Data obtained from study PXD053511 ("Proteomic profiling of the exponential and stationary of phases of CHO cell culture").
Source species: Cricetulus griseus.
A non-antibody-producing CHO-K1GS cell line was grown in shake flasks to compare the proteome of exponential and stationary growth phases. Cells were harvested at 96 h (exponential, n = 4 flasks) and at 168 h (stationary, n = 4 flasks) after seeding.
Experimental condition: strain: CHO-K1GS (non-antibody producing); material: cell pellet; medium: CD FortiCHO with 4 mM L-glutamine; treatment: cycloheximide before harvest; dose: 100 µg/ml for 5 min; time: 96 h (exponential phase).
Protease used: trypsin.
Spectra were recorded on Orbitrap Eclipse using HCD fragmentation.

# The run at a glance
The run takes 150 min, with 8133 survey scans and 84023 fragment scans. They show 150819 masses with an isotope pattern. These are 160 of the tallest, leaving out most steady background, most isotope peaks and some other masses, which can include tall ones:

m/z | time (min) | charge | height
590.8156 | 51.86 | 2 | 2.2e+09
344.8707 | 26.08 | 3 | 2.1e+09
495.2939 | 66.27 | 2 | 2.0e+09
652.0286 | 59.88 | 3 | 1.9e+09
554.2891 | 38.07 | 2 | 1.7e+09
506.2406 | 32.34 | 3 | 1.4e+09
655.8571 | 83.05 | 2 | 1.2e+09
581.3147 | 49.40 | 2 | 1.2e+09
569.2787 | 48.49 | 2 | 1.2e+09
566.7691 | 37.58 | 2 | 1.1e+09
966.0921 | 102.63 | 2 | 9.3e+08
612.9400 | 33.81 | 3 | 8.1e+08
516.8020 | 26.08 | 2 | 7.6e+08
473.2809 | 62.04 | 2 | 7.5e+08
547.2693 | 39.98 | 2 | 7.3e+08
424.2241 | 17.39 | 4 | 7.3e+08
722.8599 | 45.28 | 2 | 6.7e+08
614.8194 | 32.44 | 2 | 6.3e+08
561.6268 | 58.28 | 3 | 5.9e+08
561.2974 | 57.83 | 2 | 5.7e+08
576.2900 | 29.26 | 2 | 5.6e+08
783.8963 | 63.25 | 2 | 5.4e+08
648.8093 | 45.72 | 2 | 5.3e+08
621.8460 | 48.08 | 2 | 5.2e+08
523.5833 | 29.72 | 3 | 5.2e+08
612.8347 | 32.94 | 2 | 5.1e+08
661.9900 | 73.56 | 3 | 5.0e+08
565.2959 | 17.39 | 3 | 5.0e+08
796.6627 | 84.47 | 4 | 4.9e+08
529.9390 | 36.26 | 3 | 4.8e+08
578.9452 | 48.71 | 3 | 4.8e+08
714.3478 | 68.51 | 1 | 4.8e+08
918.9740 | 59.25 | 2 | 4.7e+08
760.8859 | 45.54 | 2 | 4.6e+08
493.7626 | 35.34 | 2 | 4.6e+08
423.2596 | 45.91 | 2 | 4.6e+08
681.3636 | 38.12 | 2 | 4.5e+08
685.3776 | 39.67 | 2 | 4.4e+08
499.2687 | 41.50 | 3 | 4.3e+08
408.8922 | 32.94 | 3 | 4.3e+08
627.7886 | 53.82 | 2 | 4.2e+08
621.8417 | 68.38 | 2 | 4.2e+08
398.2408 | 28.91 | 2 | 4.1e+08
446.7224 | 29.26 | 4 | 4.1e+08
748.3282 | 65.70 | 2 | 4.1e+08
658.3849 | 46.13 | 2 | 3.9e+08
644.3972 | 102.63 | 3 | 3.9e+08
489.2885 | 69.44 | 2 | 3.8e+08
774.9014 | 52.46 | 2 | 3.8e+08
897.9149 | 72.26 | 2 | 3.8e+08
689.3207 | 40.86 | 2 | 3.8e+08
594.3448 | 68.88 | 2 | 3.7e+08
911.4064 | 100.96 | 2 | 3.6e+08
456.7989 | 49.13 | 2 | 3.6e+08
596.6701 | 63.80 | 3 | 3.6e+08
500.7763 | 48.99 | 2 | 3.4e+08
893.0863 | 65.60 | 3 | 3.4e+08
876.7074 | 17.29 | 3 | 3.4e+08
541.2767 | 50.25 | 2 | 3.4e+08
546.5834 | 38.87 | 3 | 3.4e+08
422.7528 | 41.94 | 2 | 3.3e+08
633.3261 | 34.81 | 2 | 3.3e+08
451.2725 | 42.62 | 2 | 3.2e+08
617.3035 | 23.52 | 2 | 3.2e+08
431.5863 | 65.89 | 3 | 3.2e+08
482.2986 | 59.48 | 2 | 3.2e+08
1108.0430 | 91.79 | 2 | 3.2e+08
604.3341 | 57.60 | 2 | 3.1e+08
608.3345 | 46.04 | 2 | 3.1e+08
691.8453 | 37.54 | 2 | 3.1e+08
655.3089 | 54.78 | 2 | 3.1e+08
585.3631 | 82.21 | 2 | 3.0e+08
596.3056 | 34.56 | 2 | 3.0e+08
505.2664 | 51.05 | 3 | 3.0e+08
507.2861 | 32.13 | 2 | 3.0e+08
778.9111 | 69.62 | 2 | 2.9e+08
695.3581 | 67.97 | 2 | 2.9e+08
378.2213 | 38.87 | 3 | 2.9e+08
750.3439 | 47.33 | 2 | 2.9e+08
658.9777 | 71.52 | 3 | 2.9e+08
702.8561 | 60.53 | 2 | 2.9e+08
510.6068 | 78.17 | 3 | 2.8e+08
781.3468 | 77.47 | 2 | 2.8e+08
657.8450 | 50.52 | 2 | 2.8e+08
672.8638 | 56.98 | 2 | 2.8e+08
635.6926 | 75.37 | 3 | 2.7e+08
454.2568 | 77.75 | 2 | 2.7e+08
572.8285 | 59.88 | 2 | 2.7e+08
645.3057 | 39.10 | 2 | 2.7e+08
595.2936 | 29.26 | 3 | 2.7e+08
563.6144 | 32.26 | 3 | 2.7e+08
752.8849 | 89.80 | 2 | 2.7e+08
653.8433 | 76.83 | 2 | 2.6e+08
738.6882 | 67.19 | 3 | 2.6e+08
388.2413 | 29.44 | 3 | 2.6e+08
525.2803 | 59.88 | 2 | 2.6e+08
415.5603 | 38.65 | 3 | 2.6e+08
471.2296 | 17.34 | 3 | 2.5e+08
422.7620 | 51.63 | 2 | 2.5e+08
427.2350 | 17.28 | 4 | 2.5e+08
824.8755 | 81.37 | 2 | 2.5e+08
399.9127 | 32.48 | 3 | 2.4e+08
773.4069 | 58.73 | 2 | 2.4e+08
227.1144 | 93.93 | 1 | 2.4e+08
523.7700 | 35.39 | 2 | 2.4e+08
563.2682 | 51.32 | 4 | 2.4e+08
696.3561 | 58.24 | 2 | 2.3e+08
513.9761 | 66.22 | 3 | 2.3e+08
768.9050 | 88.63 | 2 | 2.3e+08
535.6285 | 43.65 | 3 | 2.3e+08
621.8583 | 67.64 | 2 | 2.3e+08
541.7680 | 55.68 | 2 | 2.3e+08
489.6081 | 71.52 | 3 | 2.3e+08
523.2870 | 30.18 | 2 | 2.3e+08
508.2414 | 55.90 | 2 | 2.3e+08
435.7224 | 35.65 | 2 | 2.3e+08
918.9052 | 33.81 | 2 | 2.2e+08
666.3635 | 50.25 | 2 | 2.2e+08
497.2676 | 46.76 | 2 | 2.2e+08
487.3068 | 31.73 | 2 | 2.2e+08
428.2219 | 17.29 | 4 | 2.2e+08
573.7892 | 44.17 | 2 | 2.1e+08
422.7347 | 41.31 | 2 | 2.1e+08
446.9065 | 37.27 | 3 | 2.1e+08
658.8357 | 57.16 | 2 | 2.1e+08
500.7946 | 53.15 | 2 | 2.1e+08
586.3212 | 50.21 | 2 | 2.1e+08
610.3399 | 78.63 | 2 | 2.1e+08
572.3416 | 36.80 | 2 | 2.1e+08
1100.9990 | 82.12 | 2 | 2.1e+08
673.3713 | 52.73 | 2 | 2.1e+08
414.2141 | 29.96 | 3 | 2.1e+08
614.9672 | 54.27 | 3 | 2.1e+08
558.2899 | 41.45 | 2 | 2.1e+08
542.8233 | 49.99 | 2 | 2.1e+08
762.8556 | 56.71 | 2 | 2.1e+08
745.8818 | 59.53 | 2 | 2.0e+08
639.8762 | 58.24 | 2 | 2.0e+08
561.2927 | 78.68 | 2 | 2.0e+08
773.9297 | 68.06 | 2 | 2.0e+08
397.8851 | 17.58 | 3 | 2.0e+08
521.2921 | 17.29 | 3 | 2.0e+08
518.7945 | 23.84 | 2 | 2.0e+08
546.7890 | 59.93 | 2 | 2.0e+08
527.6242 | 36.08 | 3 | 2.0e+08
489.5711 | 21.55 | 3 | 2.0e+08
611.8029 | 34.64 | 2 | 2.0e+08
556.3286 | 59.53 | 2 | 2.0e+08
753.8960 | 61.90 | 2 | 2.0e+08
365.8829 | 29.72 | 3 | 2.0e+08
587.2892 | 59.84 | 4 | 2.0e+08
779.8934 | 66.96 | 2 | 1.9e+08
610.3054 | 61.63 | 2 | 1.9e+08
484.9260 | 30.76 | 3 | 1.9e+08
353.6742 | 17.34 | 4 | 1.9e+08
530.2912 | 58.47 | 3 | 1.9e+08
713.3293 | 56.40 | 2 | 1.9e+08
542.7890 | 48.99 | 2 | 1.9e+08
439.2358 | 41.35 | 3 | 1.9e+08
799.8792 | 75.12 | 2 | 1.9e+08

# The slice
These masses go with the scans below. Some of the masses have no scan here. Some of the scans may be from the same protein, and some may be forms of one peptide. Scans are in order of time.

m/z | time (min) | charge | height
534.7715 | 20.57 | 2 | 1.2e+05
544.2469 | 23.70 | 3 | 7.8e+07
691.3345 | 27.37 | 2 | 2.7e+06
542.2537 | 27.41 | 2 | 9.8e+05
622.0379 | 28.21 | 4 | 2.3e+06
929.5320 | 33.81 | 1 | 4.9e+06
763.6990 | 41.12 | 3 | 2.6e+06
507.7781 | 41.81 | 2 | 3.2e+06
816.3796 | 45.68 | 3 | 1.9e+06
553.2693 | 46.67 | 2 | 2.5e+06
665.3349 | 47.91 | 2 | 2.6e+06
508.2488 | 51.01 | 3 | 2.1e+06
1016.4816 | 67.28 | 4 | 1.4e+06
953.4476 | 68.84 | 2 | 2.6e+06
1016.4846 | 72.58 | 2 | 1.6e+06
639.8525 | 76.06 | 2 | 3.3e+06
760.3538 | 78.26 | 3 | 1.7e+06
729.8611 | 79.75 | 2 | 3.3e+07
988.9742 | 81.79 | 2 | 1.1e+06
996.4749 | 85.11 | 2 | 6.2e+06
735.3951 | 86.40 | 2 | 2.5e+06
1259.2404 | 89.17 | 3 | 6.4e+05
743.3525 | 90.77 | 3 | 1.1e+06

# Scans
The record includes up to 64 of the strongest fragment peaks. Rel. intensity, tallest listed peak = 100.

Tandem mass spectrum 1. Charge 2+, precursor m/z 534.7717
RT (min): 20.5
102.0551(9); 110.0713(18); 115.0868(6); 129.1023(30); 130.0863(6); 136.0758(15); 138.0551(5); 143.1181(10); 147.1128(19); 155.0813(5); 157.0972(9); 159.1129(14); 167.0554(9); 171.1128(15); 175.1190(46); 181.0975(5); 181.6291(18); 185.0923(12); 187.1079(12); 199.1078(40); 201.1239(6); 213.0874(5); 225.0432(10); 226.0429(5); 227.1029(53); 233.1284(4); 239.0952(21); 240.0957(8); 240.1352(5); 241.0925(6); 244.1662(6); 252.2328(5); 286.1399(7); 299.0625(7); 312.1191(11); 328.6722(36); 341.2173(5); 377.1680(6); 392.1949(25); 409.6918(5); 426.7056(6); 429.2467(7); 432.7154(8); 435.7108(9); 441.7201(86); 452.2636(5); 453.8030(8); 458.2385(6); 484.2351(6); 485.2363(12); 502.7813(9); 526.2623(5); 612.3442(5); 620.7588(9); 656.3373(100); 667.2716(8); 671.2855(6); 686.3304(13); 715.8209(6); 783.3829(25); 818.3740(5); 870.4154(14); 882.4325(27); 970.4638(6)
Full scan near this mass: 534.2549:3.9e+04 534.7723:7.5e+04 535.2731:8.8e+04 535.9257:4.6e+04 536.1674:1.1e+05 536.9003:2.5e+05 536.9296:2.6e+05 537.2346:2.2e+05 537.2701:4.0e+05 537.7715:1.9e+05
Proposed peptides: {"VSPEPTGPER": "good, 95%"}
From: 182 kDa tankyrase-1-binding protein (Tnks1bp1, A0A9J7JM77)
Peak assignments: {"102.0551": "E immonium", "159.1129": "a2", "175.1190": "y1", "187.1079": "b2", "328.6722": "y6++", "432.7154": "y8-H2O++", "441.7201": "y8++", "458.2385": "y4", "485.2363": "y9++", "526.2623": "parent-NH3++", "656.3373": "y6", "882.4325": "y8"}

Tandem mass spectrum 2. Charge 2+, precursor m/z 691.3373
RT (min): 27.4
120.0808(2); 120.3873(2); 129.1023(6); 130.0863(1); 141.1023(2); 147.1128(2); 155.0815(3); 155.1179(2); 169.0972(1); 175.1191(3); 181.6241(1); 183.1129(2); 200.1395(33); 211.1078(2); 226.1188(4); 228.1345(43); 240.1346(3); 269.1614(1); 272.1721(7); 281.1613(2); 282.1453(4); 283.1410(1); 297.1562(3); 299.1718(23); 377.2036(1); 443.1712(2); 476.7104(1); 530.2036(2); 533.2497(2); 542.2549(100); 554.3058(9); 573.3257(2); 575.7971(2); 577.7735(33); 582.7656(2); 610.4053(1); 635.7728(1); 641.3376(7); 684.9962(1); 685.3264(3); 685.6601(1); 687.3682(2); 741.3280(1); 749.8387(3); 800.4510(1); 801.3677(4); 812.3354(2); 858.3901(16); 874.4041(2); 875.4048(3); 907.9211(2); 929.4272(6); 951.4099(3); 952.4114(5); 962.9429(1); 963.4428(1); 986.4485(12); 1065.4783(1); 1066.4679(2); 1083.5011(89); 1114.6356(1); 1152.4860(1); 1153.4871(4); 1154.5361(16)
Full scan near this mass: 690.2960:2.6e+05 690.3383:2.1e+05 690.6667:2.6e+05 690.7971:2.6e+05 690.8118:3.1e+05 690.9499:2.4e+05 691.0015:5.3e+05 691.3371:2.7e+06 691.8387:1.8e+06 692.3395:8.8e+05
Proposed peptides: {"NIAPGAGC[Carbamidomethyl]SPGQPR": "firm, 99%"}
From: 182 kDa tankyrase-1-binding protein (Tnks1bp1, A0A9J7JM77)
Peak assignments: {"141.1023": "internal AP-CO", "155.0815": "internal PG", "169.0972": "internal AP", "175.1191": "y1", "200.1395": "a2", "211.1078": "b2-NH3", "226.1188": "internal QP", "228.1345": "b2", "272.1721": "y2", "281.1613": "b3-H2O", "282.1453": "b3-NH3", "283.1410": "internal PGQ", "297.1562": "internal APGA", "299.1718": "b3", "443.1712": "internal PGAGC[Carbamidomethyl]", "530.2036": "internal PGAGC[Carbamidomethyl]S", "533.2497": "y11-H2O++", "542.2549": "y11++", "554.3058": "y5", "577.7735": "y12++", "641.3376": "y6", "801.3677": "y7", "858.3901": "y8", "929.4272": "y9", "986.4485": "y10", "1066.4679": "y11-NH3", "1083.5011": "y11", "1154.5361": "y12"}

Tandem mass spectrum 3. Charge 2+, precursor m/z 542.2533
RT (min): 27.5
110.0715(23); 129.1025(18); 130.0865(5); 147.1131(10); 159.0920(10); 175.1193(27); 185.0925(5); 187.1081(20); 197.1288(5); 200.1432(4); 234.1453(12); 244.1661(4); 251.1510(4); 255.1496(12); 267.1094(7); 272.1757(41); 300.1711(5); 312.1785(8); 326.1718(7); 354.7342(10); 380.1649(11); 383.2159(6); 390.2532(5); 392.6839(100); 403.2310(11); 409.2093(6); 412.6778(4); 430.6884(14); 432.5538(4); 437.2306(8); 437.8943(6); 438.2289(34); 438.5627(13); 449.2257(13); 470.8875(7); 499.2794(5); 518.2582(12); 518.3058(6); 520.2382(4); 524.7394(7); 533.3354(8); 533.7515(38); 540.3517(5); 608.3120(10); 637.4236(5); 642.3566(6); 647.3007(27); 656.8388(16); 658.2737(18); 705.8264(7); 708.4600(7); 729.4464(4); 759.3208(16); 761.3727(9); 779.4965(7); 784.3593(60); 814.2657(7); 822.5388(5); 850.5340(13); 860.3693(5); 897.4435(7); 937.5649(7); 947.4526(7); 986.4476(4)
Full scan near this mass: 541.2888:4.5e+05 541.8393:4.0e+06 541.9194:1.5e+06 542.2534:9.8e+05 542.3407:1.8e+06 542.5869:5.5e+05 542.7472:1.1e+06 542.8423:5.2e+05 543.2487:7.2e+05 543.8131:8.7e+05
Proposed peptides: {"PGAGC[Carbamidomethyl]SPGQPR": "speculative, 30%", "PSVYAC[Carbamidomethyl]C[Carbamidomethyl]VK": "speculative, 10%", "none of these": "tentative, 60%"}
The evidence is split between these peptides.
From: 182 kDa tankyrase-1-binding protein (Tnks1bp1, A0A9J7JM77), if the peptide is right
Peak assignments (best match): {"175.1193": "y1", "255.1496": "y2-NH3", "272.1757": "y2", "986.4476": "y10"}

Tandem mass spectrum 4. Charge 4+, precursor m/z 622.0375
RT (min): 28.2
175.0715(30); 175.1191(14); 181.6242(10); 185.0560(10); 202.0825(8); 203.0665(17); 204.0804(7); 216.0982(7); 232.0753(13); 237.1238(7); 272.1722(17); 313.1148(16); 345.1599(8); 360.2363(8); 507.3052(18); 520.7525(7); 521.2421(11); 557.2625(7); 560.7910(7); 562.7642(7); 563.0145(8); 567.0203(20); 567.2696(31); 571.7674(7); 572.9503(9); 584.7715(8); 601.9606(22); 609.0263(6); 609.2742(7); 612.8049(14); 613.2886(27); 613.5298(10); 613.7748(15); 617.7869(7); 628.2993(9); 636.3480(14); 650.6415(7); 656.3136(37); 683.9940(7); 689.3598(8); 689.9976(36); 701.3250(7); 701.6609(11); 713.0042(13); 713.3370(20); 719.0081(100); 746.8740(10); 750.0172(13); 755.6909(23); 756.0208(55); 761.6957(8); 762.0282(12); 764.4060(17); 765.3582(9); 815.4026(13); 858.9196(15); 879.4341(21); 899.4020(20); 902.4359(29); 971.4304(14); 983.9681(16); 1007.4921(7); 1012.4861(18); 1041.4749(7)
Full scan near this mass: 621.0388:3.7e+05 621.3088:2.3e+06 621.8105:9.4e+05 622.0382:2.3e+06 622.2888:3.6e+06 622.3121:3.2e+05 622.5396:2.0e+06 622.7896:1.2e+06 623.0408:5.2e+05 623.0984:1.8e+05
Proposed peptides: {"DSQSTYSSHDKELQDQEFGKR": "firm, 99%"}
From: 182 kDa tankyrase-1-binding protein (Tnks1bp1, A0A9J7JM77)
Peak assignments: {"175.0715": "a2", "175.1191": "y1", "185.0560": "b2-H2O", "203.0665": "b2", "216.0982": "internal SQ", "313.1148": "b3-H2O", "360.2363": "y3", "507.3052": "y4", "560.7910": "y9++", "572.9503": "y14+++", "601.9606": "y15+++", "636.3480": "y5", "656.3136": "y16+++", "689.3598": "y11++", "689.9976": "y17+++", "719.0081": "y18+++", "746.8740": "y12++", "761.6957": "y19+++", "762.0282": "y19+++ M+1", "764.4060": "y6", "815.4026": "y13++", "858.9196": "y14++", "879.4341": "y7", "902.4359": "y15++", "983.9681": "y16++", "1007.4921": "y8"}

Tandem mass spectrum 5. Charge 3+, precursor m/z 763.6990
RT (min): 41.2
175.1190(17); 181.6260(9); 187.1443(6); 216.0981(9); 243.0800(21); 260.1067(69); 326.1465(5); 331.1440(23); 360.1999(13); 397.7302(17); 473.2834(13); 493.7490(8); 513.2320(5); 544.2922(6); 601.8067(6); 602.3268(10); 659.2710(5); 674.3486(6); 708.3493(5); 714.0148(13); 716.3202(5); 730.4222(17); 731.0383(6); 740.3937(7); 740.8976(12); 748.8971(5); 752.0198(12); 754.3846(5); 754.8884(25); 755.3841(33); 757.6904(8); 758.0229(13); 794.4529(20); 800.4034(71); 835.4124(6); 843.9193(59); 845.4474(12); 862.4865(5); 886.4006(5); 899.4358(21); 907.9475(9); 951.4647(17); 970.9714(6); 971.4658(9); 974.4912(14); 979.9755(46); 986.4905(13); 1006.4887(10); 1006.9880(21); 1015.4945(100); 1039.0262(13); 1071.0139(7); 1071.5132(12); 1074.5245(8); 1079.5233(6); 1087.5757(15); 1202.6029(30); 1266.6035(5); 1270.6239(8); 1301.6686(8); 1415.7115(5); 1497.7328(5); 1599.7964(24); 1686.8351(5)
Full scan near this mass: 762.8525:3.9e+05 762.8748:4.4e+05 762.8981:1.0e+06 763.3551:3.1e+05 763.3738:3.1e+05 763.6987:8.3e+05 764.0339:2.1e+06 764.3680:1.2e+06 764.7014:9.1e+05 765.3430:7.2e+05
Proposed peptides: {"MQAGSQSPSNVDLEDKEIGQR": "firm, 99%"}
From: 182 kDa tankyrase-1-binding protein (Tnks1bp1, A0A9J7JM77)
Peak assignments: {"175.1190": "y1", "216.0981": "internal SQ", "243.0800": "b2-NH3", "260.1067": "b2", "331.1440": "b3", "360.1999": "y3", "473.2834": "y4", "513.2320": "internal PSNVD", "544.2922": "y9++", "601.8067": "y10++", "602.3268": "y5", "730.4222": "y6", "757.6904": "parent-H2O+++", "758.0229": "parent-NH3+++", "800.4034": "y14++", "835.4124": "y15-NH3++", "843.9193": "y15++", "845.4474": "y7", "899.4358": "y16-NH3++", "907.9475": "y16++", "951.4647": "y17++", "970.9714": "y18-H2O++", "971.4658": "y18-NH3++", "974.4912": "y8", "979.9755": "y18++", "1006.4887": "y19-H2O++", "1006.9880": "y19-NH3++", "1015.4945": "y19++", "1071.0139": "y20-NH3++", "1071.5132": "y20-NH3++ M+1", "1079.5233": "y20++", "1087.5757": "y9", "1202.6029": "y10", "1301.6686": "y11", "1415.7115": "y12", "1599.7964": "y14", "1686.8351": "y15"}

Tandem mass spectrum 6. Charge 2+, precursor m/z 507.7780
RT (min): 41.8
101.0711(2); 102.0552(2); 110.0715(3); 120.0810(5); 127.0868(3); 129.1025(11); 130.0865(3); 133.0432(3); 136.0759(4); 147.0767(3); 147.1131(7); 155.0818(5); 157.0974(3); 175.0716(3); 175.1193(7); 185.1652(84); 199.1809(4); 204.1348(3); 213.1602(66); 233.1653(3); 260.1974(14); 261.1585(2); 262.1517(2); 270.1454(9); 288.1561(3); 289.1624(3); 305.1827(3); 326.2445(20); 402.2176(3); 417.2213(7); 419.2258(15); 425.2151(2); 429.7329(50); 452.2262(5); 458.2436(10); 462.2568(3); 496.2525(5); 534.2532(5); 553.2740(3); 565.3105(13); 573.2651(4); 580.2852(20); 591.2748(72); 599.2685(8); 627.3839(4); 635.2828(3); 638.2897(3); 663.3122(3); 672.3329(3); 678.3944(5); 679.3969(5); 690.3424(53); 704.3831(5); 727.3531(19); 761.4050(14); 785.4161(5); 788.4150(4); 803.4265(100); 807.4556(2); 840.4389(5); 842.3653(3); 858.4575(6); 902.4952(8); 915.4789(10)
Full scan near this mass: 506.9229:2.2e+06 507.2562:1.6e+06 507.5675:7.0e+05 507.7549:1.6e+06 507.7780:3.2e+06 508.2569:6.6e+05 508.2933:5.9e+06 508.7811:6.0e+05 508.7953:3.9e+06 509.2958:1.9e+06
Proposed peptides: {"VGPGLESDLK": "firm, 99%"}
From: 182 kDa tankyrase-1-binding protein (Tnks1bp1, A0A9J7JM77)
Peak assignments: {"102.0552": "E immonium", "129.1025": "a2", "130.0865": "y1-NH3", "147.1131": "y1", "157.0974": "b2", "260.1974": "y2", "429.7329": "y8++", "458.2436": "y9++", "462.2568": "y4", "704.3831": "y6", "761.4050": "y7", "858.4575": "y8", "915.4789": "y9"}

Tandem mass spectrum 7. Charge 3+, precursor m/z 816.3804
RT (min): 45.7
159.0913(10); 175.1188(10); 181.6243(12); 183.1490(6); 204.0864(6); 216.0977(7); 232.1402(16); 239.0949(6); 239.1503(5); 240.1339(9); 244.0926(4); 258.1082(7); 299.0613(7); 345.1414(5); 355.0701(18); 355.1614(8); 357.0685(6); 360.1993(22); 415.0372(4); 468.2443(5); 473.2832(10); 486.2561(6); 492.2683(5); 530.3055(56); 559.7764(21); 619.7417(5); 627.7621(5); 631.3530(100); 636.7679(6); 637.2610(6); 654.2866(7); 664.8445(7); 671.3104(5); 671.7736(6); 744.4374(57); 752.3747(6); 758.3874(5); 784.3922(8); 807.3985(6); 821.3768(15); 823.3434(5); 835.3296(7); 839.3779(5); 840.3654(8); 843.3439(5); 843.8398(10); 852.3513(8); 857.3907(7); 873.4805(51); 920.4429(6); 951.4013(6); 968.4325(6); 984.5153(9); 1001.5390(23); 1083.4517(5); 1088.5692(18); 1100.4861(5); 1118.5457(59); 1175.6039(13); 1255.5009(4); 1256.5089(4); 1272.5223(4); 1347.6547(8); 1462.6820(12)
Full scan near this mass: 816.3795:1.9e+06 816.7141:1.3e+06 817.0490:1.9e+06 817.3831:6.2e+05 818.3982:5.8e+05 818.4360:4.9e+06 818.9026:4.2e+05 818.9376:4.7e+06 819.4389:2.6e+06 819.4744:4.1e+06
Proposed peptides: {"QKDQGNWQDGDSSQEITGLQGR": "firm, 99%"}
From: 182 kDa tankyrase-1-binding protein (Tnks1bp1, A0A9J7JM77)
Peak assignments: {"159.0913": "W immonium", "175.1188": "y1", "216.0977": "internal SQ", "232.1402": "y2", "239.1503": "b2-H2O", "240.1339": "b2-NH3", "244.0926": "internal DQ", "258.1082": "internal QE", "345.1414": "internal SQE", "355.1614": "b3-NH3", "360.1993": "y3", "473.2832": "y4", "492.2683": "y9-H2O++", "530.3055": "y5", "627.7621": "b11-H2O++", "631.3530": "y6", "636.7679": "b11++", "654.2866": "b6-NH3", "671.3104": "b6", "671.7736": "b12-NH3++", "744.4374": "y7", "839.3779": "b7-H2O", "840.3654": "b7-NH3", "843.3439": "b15-H2O++", "843.8398": "b15-NH3++", "852.3513": "b15++", "857.3907": "b7", "873.4805": "y8", "968.4325": "b8-NH3", "984.5153": "y9-NH3", "1001.5390": "y9", "1083.4517": "b9-NH3", "1088.5692": "y10", "1100.4861": "b9", "1175.6039": "y11", "1255.5009": "b11-NH3", "1256.5089": "b11-NH3 M+1", "1272.5223": "b11", "1347.6547": "y13", "1462.6820": "y14"}

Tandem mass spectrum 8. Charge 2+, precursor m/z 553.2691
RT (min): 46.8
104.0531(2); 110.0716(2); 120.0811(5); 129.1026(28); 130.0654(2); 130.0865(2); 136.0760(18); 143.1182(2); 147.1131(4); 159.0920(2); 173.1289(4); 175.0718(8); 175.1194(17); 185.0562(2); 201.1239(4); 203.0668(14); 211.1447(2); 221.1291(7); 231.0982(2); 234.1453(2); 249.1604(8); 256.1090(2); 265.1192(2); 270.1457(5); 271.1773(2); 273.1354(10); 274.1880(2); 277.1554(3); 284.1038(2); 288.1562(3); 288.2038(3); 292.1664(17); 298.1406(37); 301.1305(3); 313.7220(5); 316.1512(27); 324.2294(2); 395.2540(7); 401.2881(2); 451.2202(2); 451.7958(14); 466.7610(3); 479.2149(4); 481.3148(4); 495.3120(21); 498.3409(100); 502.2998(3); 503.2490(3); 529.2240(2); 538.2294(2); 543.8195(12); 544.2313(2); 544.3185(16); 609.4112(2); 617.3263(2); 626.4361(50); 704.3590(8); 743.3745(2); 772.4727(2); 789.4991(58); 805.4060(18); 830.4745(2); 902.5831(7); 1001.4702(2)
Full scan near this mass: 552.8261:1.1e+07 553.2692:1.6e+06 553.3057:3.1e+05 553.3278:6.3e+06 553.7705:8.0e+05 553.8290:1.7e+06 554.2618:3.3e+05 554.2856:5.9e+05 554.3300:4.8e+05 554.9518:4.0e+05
Proposed peptides: {"NWTSDVEVR": "good, 90%"}
From: 182 kDa tankyrase-1-binding protein (Tnks1bp1, A0A9J7JM77)
Peak assignments: {"159.0920": "W immonium", "175.1194": "y1", "273.1354": "a2", "274.1880": "y2", "284.1038": "b2-NH3", "301.1305": "b2", "502.2998": "y4", "617.3263": "y5", "704.3590": "y6", "805.4060": "y7"}
Likely also present: DSLYKPILR (2+), giving b2 203.0668, y2 288.2038, b3 316.1512, y3 401.2881, b4 479.2149, y4 498.3409, y5 626.4361, y6 789.4991, y7 902.5831

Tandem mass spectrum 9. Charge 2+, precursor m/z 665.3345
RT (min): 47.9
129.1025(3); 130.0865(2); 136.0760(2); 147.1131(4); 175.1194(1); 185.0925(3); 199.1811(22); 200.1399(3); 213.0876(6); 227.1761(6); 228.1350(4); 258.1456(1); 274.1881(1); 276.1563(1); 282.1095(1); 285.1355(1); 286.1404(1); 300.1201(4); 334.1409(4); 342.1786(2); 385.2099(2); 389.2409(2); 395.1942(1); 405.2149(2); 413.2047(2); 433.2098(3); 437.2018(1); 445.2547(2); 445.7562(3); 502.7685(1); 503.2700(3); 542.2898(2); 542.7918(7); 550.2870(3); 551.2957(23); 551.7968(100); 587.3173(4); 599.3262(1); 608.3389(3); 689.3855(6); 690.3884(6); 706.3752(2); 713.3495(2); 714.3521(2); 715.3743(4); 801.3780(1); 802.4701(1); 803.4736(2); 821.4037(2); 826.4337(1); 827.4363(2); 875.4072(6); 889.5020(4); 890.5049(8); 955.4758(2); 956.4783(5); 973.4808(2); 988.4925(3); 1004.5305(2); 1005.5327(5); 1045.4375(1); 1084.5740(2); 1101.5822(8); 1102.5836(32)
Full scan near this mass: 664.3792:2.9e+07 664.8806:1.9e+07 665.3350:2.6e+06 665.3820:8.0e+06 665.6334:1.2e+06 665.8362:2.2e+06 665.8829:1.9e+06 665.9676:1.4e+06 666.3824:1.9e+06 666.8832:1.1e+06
Proposed peptides: {"NLNLC[Carbamidomethyl]GAPSEVR": "good, 90%"}
From: 182 kDa tankyrase-1-binding protein (Tnks1bp1, A0A9J7JM77)
Peak assignments: {"175.1194": "y1", "200.1399": "a2", "228.1350": "b2", "274.1881": "y2", "342.1786": "b3", "587.3173": "y5", "715.3743": "y7", "875.4072": "y8", "988.4925": "y9"}
Likely also present: LIPDSIGKDIEK (2+), giving y1 147.1131, b2 227.1761, y2 276.1563, y3 389.2409, y6 689.3855, y7 802.4701, y8 889.5020, y9 1004.5305, y10 1101.5822

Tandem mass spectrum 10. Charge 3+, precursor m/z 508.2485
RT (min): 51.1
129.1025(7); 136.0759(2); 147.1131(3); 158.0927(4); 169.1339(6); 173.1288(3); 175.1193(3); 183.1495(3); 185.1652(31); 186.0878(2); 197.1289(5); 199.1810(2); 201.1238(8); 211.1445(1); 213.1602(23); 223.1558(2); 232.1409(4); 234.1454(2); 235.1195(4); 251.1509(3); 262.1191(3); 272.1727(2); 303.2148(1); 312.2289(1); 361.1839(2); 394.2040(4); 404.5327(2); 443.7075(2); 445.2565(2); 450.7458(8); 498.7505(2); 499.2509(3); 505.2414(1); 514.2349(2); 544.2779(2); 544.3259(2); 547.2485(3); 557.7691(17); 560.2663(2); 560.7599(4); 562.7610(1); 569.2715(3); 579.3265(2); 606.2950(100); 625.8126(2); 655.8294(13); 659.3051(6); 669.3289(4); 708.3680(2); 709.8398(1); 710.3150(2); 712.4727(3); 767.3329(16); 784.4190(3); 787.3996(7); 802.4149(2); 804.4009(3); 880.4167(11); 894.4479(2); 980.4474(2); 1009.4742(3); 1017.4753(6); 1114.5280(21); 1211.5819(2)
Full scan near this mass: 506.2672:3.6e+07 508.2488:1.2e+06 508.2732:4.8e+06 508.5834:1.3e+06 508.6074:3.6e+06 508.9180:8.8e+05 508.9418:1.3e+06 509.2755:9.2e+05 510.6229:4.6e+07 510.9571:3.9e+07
Proposed peptides: {"NASLQDWEFEKR": "good, 90%"}
From: 182 kDa tankyrase-1-binding protein (Tnks1bp1, A0A9J7JM77)
Peak assignments: {"158.0927": "a2", "175.1193": "y1", "186.0878": "b2", "303.2148": "y2", "505.2414": "y7++", "560.2663": "y8-H2O++", "560.7599": "y8-NH3++", "569.2715": "y8++", "579.3265": "y4", "625.8126": "y9++", "669.3289": "y10++", "708.3680": "y5", "894.4479": "y6", "1009.4742": "y7"}
Likely also present: IVVPPHLGYGEEGR (3+), giving b2 213.1602, y2 232.1409, b3 312.2289, y3 361.1839, y5 547.2485, y6 710.3150, y7 767.3329, y8 880.4167, y9 1017.4753, y10 1114.5280, y11 1211.5819

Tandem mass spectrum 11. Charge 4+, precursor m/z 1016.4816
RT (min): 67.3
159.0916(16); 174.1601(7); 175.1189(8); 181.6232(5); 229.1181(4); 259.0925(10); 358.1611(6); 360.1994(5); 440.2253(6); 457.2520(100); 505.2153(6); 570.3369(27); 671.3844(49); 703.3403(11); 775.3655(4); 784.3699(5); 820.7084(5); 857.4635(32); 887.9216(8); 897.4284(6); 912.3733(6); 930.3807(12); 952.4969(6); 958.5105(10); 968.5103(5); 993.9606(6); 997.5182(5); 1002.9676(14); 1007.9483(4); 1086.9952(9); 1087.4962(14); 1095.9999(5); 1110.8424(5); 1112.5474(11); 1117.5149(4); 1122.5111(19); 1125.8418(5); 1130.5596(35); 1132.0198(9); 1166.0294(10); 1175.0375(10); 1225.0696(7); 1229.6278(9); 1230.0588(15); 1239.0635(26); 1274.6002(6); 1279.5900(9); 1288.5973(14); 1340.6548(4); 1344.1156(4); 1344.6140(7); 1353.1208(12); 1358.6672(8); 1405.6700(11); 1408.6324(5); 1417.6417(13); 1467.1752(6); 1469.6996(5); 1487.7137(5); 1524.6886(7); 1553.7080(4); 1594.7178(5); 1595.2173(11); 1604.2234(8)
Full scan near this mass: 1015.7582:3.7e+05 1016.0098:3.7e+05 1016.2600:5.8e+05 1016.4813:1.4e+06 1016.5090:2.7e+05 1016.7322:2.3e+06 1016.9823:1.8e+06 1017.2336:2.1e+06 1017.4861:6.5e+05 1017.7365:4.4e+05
Proposed peptides: {"EPEESSRDPLPSSRPQPDGEASQVEEVDGTWTLPGGAR": "firm, 99%"}
From: 182 kDa tankyrase-1-binding protein (Tnks1bp1, A0A9J7JM77)
Peak assignments: {"159.0916": "W immonium", "175.1189": "y1", "229.1181": "internal VE", "259.0925": "internal EE", "358.1611": "internal VEE", "360.1994": "y4", "440.2253": "y5-NH3", "457.2520": "y5", "505.2153": "b9-H2O++", "570.3369": "y6", "671.3844": "y7", "775.3655": "b14-H2O++", "784.3699": "b14++", "857.4635": "y8", "887.9216": "b16-H2O++", "912.3733": "b8-H2O", "930.3807": "b8", "958.5105": "y9", "993.9606": "b18-H2O++", "997.5182": "y10-H2O", "1002.9676": "b18++", "1086.9952": "b20-H2O++", "1087.4962": "y21++", "1095.9999": "b20++", "1112.5474": "y11-H2O", "1122.5111": "b10-H2O", "1130.5596": "y11", "1166.0294": "b22-H2O++", "1175.0375": "b22++", "1229.6278": "y12", "1230.0588": "b23-H2O++", "1239.0635": "b23++", "1288.5973": "b24++", "1340.6548": "y13-H2O", "1344.1156": "b25-H2O++", "1344.6140": "b25-NH3++", "1353.1208": "b25++", "1358.6672": "y13", "1408.6324": "b26-H2O++", "1417.6417": "b26++", "1467.1752": "b27++", "1469.6996": "y14-H2O", "1487.7137": "y14", "1524.6886": "b28++", "1594.7178": "b30-H2O++", "1595.2173": "b30-NH3++"}

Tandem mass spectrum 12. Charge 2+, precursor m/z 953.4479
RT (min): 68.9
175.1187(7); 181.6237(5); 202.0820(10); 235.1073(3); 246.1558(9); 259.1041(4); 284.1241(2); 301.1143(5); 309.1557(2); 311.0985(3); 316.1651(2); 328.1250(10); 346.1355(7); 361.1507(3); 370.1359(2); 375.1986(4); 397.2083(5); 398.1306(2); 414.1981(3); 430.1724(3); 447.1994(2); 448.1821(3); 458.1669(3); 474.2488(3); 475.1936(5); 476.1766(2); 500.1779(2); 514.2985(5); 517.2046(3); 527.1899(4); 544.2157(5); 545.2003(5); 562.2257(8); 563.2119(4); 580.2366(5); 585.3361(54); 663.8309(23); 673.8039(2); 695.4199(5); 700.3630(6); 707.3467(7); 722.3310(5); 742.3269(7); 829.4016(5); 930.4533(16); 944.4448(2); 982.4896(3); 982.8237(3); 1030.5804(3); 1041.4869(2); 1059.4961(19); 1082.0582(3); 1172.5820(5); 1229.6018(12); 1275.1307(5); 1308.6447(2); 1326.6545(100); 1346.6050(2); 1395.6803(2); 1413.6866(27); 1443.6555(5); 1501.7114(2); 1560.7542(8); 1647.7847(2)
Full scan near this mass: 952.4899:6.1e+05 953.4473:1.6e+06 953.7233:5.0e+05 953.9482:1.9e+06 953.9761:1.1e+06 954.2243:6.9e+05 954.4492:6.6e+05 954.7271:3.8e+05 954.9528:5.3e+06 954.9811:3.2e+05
Proposed peptides: {"NSGSFSPGLETEDPLEAR": "firm, 99%"}
From: 182 kDa tankyrase-1-binding protein (Tnks1bp1, A0A9J7JM77)
Peak assignments: {"175.1187": "y1", "202.0820": "b2", "235.1073": "internal SF", "246.1558": "y2", "259.1041": "b3", "328.1250": "b4-H2O", "346.1355": "b4", "375.1986": "y3", "397.2083": "internal PGLE", "475.1936": "b5-H2O", "476.1766": "b5-NH3", "562.2257": "b6-H2O", "563.2119": "b6-NH3", "580.2366": "b6", "585.3361": "y5", "663.8309": "y12++", "700.3630": "y6", "707.3467": "y13++", "829.4016": "y7", "930.4533": "y8", "944.4448": "parent-H2O++", "1041.4869": "y9-H2O", "1059.4961": "y9", "1172.5820": "y10", "1229.6018": "y11", "1308.6447": "y12-H2O", "1326.6545": "y12", "1395.6803": "y13-H2O", "1413.6866": "y13", "1560.7542": "y14", "1647.7847": "y15"}

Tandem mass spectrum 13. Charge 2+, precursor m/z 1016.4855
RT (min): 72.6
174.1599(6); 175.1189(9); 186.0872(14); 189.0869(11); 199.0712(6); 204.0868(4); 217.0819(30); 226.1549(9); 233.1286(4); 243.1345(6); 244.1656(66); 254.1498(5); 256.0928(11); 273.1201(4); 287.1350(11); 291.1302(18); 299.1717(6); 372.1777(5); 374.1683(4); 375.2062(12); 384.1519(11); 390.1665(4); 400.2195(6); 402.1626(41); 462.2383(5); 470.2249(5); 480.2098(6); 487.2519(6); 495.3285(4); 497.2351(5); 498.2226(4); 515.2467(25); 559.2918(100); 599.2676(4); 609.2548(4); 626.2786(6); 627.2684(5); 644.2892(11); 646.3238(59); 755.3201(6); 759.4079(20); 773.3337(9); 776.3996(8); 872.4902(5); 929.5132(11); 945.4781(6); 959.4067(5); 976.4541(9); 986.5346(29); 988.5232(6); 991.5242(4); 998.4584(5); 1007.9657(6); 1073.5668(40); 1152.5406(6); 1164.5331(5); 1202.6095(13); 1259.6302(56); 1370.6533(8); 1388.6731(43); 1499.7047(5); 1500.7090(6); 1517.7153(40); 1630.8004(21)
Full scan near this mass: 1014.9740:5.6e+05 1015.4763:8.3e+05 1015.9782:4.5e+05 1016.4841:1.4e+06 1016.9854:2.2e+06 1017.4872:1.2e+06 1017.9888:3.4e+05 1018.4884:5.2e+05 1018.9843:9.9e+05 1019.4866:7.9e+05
Proposed peptides: {"DTGQLEEGESGGLLSPSMPK": "firm, 99%"}
From: 182 kDa tankyrase-1-binding protein (Tnks1bp1, A0A9J7JM77)
Peak assignments: {"186.0872": "internal GQ", "189.0869": "a2", "199.0712": "b2-H2O", "217.0819": "b2", "226.1549": "y2-H2O", "243.1345": "internal LE", "244.1656": "y2", "256.0928": "b3-H2O", "287.1350": "internal TGQ", "299.1717": "internal GQL", "372.1777": "internal LEE", "374.1683": "a4", "375.2062": "y3", "384.1519": "b4-H2O", "400.2195": "internal TGQL", "402.1626": "b4", "462.2383": "y4", "487.2519": "a5", "497.2351": "b5-H2O", "498.2226": "b5-NH3", "515.2467": "b5", "559.2918": "y5", "626.2786": "b6-H2O", "627.2684": "b6-NH3", "644.2892": "b6", "646.3238": "y6", "755.3201": "b7-H2O", "759.4079": "y7", "773.3337": "b7", "872.4902": "y8", "929.5132": "y9", "986.5346": "y10", "1007.9657": "parent-NH3++", "1073.5668": "y11", "1202.6095": "y12", "1259.6302": "y13", "1370.6533": "y14-H2O", "1388.6731": "y14", "1499.7047": "y15-H2O", "1500.7090": "y15-H2O M+1", "1517.7153": "y15", "1630.8004": "y16"}

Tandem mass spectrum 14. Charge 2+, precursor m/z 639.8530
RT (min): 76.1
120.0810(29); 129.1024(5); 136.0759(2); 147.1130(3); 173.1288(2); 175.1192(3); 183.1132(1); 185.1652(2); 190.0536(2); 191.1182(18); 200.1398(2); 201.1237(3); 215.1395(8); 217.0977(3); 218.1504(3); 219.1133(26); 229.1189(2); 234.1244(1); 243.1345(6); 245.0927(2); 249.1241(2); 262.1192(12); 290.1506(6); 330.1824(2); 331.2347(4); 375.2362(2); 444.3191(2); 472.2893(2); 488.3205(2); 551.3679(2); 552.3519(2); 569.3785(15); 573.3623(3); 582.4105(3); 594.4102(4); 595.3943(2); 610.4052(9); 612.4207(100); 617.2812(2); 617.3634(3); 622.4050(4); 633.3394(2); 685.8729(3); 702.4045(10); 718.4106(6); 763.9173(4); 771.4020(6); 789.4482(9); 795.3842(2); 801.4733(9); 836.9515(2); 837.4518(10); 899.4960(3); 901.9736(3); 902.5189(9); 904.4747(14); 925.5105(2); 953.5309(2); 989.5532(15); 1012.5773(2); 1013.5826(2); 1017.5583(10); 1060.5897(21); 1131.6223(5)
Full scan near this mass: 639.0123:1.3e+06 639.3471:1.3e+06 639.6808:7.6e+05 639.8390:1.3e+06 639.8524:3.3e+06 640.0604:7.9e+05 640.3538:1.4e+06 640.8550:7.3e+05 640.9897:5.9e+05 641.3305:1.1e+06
Proposed peptides: {"FAASTVEEILAK": "firm, 99%"}
From: 182 kDa tankyrase-1-binding protein (Tnks1bp1, A0A9J7JM77)
Peak assignments: {"120.0810": "F immonium", "129.1024": "y1-H2O", "147.1130": "y1", "191.1182": "a2", "200.1398": "y2-H2O", "201.1237": "y2-NH3", "218.1504": "y2", "219.1133": "b2", "290.1506": "b3", "331.2347": "y3", "444.3191": "y4", "573.3623": "y5", "702.4045": "y6", "801.4733": "y7", "902.5189": "y8", "989.5532": "y9", "1060.5897": "y10", "1131.6223": "y11"}
Likely also present: IEFGVEEVIKPSDSLPR (3+), giving y1 175.1192, b2 243.1345, y4 472.2893, y7 771.4020, y8 899.4960, y9 1012.5773

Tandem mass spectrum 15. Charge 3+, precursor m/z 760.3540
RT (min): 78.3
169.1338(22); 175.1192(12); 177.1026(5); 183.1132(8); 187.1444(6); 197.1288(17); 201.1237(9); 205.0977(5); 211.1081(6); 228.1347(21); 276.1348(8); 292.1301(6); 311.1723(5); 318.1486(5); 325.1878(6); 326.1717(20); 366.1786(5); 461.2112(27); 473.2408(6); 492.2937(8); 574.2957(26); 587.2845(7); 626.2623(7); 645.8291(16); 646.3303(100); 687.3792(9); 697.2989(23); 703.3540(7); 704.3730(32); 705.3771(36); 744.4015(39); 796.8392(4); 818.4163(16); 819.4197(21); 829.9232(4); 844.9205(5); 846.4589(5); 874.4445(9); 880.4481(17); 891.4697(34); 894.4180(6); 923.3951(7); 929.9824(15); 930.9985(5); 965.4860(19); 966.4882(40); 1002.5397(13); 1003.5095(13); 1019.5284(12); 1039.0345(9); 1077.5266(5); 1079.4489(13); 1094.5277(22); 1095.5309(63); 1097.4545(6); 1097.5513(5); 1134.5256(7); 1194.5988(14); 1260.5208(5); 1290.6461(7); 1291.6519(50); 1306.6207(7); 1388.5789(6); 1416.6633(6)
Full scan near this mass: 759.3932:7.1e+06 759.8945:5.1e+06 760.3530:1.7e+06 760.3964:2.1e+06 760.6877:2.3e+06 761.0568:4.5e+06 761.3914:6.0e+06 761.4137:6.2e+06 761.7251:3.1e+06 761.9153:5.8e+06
Proposed peptides: {"DLHMEAPESSYQFGIIGNDR": "firm, 99%"}
From: 182 kDa tankyrase-1-binding protein (Tnks1bp1, A0A9J7JM77)
Peak assignments: {"175.1192": "y1", "201.1237": "a2", "211.1081": "b2-H2O", "366.1786": "b3", "461.2112": "y4", "574.2957": "y5", "626.2623": "b5", "687.3792": "y6", "697.2989": "b6", "744.4015": "y7", "796.8392": "b14++", "874.4445": "y8-NH3", "891.4697": "y8", "923.3951": "b8", "1019.5284": "y9", "1079.4489": "b10-H2O", "1097.4545": "b10", "1260.5208": "b11", "1388.5789": "b12"}
Likely also present: INPVEFNPDFVAR (2+), giving b2 228.1347, b3 325.1878, y4 492.2937, y6 704.3730, y7 818.4163, y8 965.4860, y9 1094.5277, y11 1290.6461

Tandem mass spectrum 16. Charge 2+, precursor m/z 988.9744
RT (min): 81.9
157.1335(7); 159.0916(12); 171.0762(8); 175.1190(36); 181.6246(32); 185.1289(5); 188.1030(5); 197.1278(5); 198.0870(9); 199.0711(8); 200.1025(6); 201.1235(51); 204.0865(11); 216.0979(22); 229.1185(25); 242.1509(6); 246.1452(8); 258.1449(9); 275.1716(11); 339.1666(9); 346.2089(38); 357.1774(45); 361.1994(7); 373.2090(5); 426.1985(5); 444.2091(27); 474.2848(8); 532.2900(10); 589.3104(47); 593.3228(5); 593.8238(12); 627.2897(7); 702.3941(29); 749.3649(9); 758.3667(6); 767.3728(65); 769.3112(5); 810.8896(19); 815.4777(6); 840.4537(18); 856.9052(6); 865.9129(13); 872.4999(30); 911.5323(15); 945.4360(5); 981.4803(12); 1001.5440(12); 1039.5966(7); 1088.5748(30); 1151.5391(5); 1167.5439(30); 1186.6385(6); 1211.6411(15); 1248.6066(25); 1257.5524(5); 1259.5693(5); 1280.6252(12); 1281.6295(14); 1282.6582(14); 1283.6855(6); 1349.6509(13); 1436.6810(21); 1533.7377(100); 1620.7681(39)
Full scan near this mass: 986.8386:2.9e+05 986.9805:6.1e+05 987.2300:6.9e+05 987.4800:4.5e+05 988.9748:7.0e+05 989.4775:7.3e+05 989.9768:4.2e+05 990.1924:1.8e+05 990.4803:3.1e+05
Proposed peptides: {"DIQSPSTC[Carbamidomethyl]SEGLLGWAQK": "firm, 99%"}
From: 182 kDa tankyrase-1-binding protein (Tnks1bp1, A0A9J7JM77)
Peak assignments: {"159.0916": "W immonium", "188.1030": "internal QS-CO", "198.0870": "internal QS-H2O", "200.1025": "internal AQ", "201.1235": "a2", "216.0979": "internal QS", "229.1185": "b2", "242.1509": "internal IQ", "258.1449": "y2-NH3", "275.1716": "y2", "339.1666": "b3-H2O", "346.2089": "y3", "357.1774": "b3", "426.1985": "b4-H2O", "444.2091": "b4", "532.2900": "y4", "589.3104": "y5", "702.3941": "y6", "758.3667": "y14-H2O++", "767.3728": "y14++", "810.8896": "y15++", "815.4777": "y7", "865.9129": "y16-H2O++", "872.4999": "y8", "1001.5440": "y9", "1088.5748": "y10", "1248.6066": "y11", "1257.5524": "b12-H2O", "1349.6509": "y12", "1436.6810": "y13", "1533.7377": "y14", "1620.7681": "y15"}
Likely also present: FGGEHVPNSPFQVTALAGDQPTVQTPLR (3+), giving y1 175.1190, b6 627.2897, y8 911.5323, y9 1039.5966, y11 1211.6411

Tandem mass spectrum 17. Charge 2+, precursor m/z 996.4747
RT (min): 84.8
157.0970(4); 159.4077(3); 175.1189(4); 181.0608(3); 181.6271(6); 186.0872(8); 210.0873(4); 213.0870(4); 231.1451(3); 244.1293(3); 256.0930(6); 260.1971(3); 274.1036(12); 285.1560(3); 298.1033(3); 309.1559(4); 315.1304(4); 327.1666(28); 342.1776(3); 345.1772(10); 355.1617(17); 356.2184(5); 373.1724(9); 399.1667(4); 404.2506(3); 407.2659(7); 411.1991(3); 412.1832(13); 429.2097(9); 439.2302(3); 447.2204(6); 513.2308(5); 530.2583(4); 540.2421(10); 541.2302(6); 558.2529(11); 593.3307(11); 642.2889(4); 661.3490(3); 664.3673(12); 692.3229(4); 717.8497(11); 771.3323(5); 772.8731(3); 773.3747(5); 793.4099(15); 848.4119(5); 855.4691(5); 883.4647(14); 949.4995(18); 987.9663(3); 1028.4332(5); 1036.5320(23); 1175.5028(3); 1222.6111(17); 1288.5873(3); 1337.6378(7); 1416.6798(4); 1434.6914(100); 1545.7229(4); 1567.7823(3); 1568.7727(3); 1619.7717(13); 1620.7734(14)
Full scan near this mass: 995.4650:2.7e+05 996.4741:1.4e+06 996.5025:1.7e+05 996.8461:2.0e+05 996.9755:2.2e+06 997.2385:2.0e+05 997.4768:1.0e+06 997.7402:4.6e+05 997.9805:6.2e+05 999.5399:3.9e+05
Proposed peptides: {"ESGVGQPDWSGVEAGEFLK": "firm, 99%"}
From: 182 kDa tankyrase-1-binding protein (Tnks1bp1, A0A9J7JM77)
Peak assignments: {"157.0970": "internal GV", "186.0872": "internal GQ", "213.0870": "internal PD", "244.1293": "internal SGV", "256.0930": "b3-H2O", "260.1971": "y2", "274.1036": "b3", "285.1560": "internal VGQ", "342.1776": "internal GVGQ", "345.1772": "a4", "355.1617": "b4-H2O", "373.1724": "b4", "399.1667": "internal PDW", "407.2659": "y3", "412.1832": "b5-H2O", "530.2583": "a6", "540.2421": "b6-H2O", "541.2302": "b6-NH3", "558.2529": "b6", "593.3307": "y5", "642.2889": "internal PDWSGV", "664.3673": "y6", "717.8497": "y13++", "772.8731": "y14-H2O++", "773.3747": "y14-H2O++ M+1", "793.4099": "y7", "949.4995": "y9", "987.9663": "parent-NH3++", "1036.5320": "y10", "1222.6111": "y11", "1337.6378": "y12", "1416.6798": "y13-H2O", "1434.6914": "y13", "1545.7229": "y14-NH3", "1619.7717": "y15", "1620.7734": "y15 M+1"}

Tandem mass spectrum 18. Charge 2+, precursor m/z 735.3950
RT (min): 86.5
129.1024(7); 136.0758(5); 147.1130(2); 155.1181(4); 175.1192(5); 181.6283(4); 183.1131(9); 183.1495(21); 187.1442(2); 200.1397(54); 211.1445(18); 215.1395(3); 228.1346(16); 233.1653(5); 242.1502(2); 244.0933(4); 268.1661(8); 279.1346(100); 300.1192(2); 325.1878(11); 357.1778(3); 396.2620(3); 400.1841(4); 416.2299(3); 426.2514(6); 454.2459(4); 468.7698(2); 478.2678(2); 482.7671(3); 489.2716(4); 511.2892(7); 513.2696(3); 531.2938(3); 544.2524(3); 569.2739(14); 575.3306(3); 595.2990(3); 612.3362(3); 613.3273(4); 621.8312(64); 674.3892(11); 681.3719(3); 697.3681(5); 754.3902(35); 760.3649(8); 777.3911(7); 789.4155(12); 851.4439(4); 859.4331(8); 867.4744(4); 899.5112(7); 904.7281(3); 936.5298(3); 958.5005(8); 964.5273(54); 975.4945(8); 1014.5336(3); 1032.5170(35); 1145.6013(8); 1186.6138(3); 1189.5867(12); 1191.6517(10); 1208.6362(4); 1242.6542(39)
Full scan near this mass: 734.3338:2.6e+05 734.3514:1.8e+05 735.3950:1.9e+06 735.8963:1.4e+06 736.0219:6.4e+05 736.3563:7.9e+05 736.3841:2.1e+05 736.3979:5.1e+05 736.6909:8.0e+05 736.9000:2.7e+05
Proposed peptides: {"NLPLGWDGKPIPY": "firm, 99%"}
From: Splicing factor 3A subunit 3 (Sf3a3, G3HE04)
Peak assignments: {"136.0758": "Y immonium", "183.1495": "internal LP-CO", "200.1397": "a2", "211.1445": "internal LP", "228.1346": "b2", "268.1661": "internal PLG", "279.1346": "y2", "325.1878": "b3", "396.2620": "internal GKPI", "454.2459": "internal PLGW", "478.2678": "b5-NH3", "489.2716": "y4", "569.2739": "internal PLGWD", "621.8312": "y11++", "674.3892": "y6", "681.3719": "b6", "789.4155": "y7", "975.4945": "y8", "1032.5170": "y9", "1145.6013": "y10", "1191.6517": "b11", "1242.6542": "y11"}

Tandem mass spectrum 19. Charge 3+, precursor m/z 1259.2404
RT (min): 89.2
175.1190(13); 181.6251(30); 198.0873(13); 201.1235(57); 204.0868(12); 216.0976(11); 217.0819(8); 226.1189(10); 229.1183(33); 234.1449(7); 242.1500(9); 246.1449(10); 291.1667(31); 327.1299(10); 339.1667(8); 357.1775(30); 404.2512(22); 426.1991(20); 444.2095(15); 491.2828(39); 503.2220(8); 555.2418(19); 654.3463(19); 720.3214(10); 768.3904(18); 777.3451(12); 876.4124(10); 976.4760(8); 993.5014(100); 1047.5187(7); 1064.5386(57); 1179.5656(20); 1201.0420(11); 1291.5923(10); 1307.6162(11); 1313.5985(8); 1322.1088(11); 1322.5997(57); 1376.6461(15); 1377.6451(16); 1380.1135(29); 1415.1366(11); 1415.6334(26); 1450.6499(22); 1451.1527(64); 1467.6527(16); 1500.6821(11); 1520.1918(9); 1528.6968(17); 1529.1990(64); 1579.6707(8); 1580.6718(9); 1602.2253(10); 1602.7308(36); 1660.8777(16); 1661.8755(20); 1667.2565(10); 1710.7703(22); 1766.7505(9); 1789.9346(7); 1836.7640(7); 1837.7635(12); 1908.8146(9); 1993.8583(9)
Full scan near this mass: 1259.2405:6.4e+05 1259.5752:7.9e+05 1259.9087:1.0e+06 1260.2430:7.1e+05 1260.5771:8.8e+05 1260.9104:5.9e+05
Proposed peptides: {"DLQSEFGVAADSRPSSFGPSSWC[Carbamidomethyl]QDAPQNYSLGSK": "firm, 99%"}
From: 182 kDa tankyrase-1-binding protein (Tnks1bp1, A0A9J7JM77)
Peak assignments: {"198.0873": "internal QS-H2O", "201.1235": "a2", "216.0976": "internal QS", "217.0819": "internal SE", "226.1189": "internal PQ", "229.1183": "b2", "234.1449": "y2", "242.1500": "internal LQ", "246.1449": "y5++", "291.1667": "y3", "339.1667": "b3-H2O", "357.1775": "b3", "404.2512": "y4", "426.1991": "b4-H2O", "444.2095": "b4", "491.2828": "y5", "503.2220": "internal PQNY", "555.2418": "b5-H2O", "654.3463": "y6", "720.3214": "b6", "768.3904": "y7", "777.3451": "b7", "876.4124": "b8", "976.4760": "y9-NH3", "993.5014": "y9", "1047.5187": "y10-NH3", "1064.5386": "y10", "1179.5656": "y11", "1307.6162": "y12", "1313.5985": "y24-NH3++", "1322.1088": "y24++", "1376.6461": "b13", "1377.6451": "b13 M+1", "1415.1366": "y26++", "1415.6334": "y26++ M+1", "1450.6499": "y27++", "1451.1527": "y27++ M+1", "1467.6527": "y13", "1520.1918": "y29-NH3++", "1528.6968": "y29++", "1602.2253": "y30++"}

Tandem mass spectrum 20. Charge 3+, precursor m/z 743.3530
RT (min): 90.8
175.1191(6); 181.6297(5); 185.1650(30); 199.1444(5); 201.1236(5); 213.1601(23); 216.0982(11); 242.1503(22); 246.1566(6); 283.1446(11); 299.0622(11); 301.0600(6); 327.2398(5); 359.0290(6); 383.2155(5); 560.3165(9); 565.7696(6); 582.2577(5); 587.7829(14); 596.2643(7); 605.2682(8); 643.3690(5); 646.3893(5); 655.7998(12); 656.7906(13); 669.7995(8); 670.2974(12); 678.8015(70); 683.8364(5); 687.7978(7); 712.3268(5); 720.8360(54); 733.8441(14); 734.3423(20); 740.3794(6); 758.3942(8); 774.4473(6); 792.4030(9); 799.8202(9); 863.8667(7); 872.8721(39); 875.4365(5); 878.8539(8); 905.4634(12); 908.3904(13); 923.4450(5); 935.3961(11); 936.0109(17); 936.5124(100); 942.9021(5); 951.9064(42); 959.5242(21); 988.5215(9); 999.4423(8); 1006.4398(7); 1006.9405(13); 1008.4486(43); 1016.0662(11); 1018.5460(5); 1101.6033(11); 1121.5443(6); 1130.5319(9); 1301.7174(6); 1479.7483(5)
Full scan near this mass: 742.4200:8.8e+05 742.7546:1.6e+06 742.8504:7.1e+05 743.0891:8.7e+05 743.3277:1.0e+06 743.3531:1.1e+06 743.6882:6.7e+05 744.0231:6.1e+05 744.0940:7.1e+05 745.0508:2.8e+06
Proposed peptides: unidentified

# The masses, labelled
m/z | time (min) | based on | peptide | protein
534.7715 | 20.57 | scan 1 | VSPEPTGPER | Tnks1bp1
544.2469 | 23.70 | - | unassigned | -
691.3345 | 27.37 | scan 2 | NIAPGAGC[Carbamidomethyl]SPGQPR | Tnks1bp1
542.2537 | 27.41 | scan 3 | PGAGC[Carbamidomethyl]SPGQPR (only a guess) | Tnks1bp1, if the peptide is right
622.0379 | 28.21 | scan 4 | DSQSTYSSHDKELQDQEFGKR | Tnks1bp1
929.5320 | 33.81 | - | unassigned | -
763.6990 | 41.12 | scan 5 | MQAGSQSPSNVDLEDKEIGQR | Tnks1bp1
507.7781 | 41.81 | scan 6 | VGPGLESDLK | Tnks1bp1
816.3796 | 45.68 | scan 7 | QKDQGNWQDGDSSQEITGLQGR | Tnks1bp1
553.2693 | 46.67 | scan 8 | NWTSDVEVR | Tnks1bp1
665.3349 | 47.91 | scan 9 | NLNLC[Carbamidomethyl]GAPSEVR | Tnks1bp1
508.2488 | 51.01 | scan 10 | NASLQDWEFEKR | Tnks1bp1
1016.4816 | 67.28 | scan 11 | EPEESSRDPLPSSRPQPDGEASQVEEVDGTWTLPGGAR | Tnks1bp1
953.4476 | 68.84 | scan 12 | NSGSFSPGLETEDPLEAR | Tnks1bp1
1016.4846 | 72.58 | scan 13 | DTGQLEEGESGGLLSPSMPK | Tnks1bp1
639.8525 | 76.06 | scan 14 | FAASTVEEILAK | Tnks1bp1
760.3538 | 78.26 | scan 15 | DLHMEAPESSYQFGIIGNDR | Tnks1bp1
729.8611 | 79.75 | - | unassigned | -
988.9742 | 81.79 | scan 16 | DIQSPSTC[Carbamidomethyl]SEGLLGWAQK | Tnks1bp1
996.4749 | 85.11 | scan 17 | ESGVGQPDWSGVEAGEFLK | Tnks1bp1
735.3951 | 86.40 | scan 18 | NLPLGWDGKPIPY | Sf3a3
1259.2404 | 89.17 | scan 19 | DLQSEFGVAADSRPSSFGPSSWC[Carbamidomethyl]QDAPQNYSLGSK | Tnks1bp1
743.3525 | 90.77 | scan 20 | unassigned | -

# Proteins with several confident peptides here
- Scans 1, 2, 4, 5, 6, 7, 8, 9, 10, 11, 12, 13, 14, 15, 16, 17 and 19: 17 peptides of 182 kDa tankyrase-1-binding protein (Tnks1bp1, A0A9J7JM77). These scans cover residues 152-163, 662-671, 700-752, 834-854, 864-875, 989-1008, 1016-1058, 1086-1105, 1200-1208, 1226-1244, 1263-1276, 1323-1334, 1341-1368 and 1466-1503 of its 1701 residues. Scan 3 may belong here too.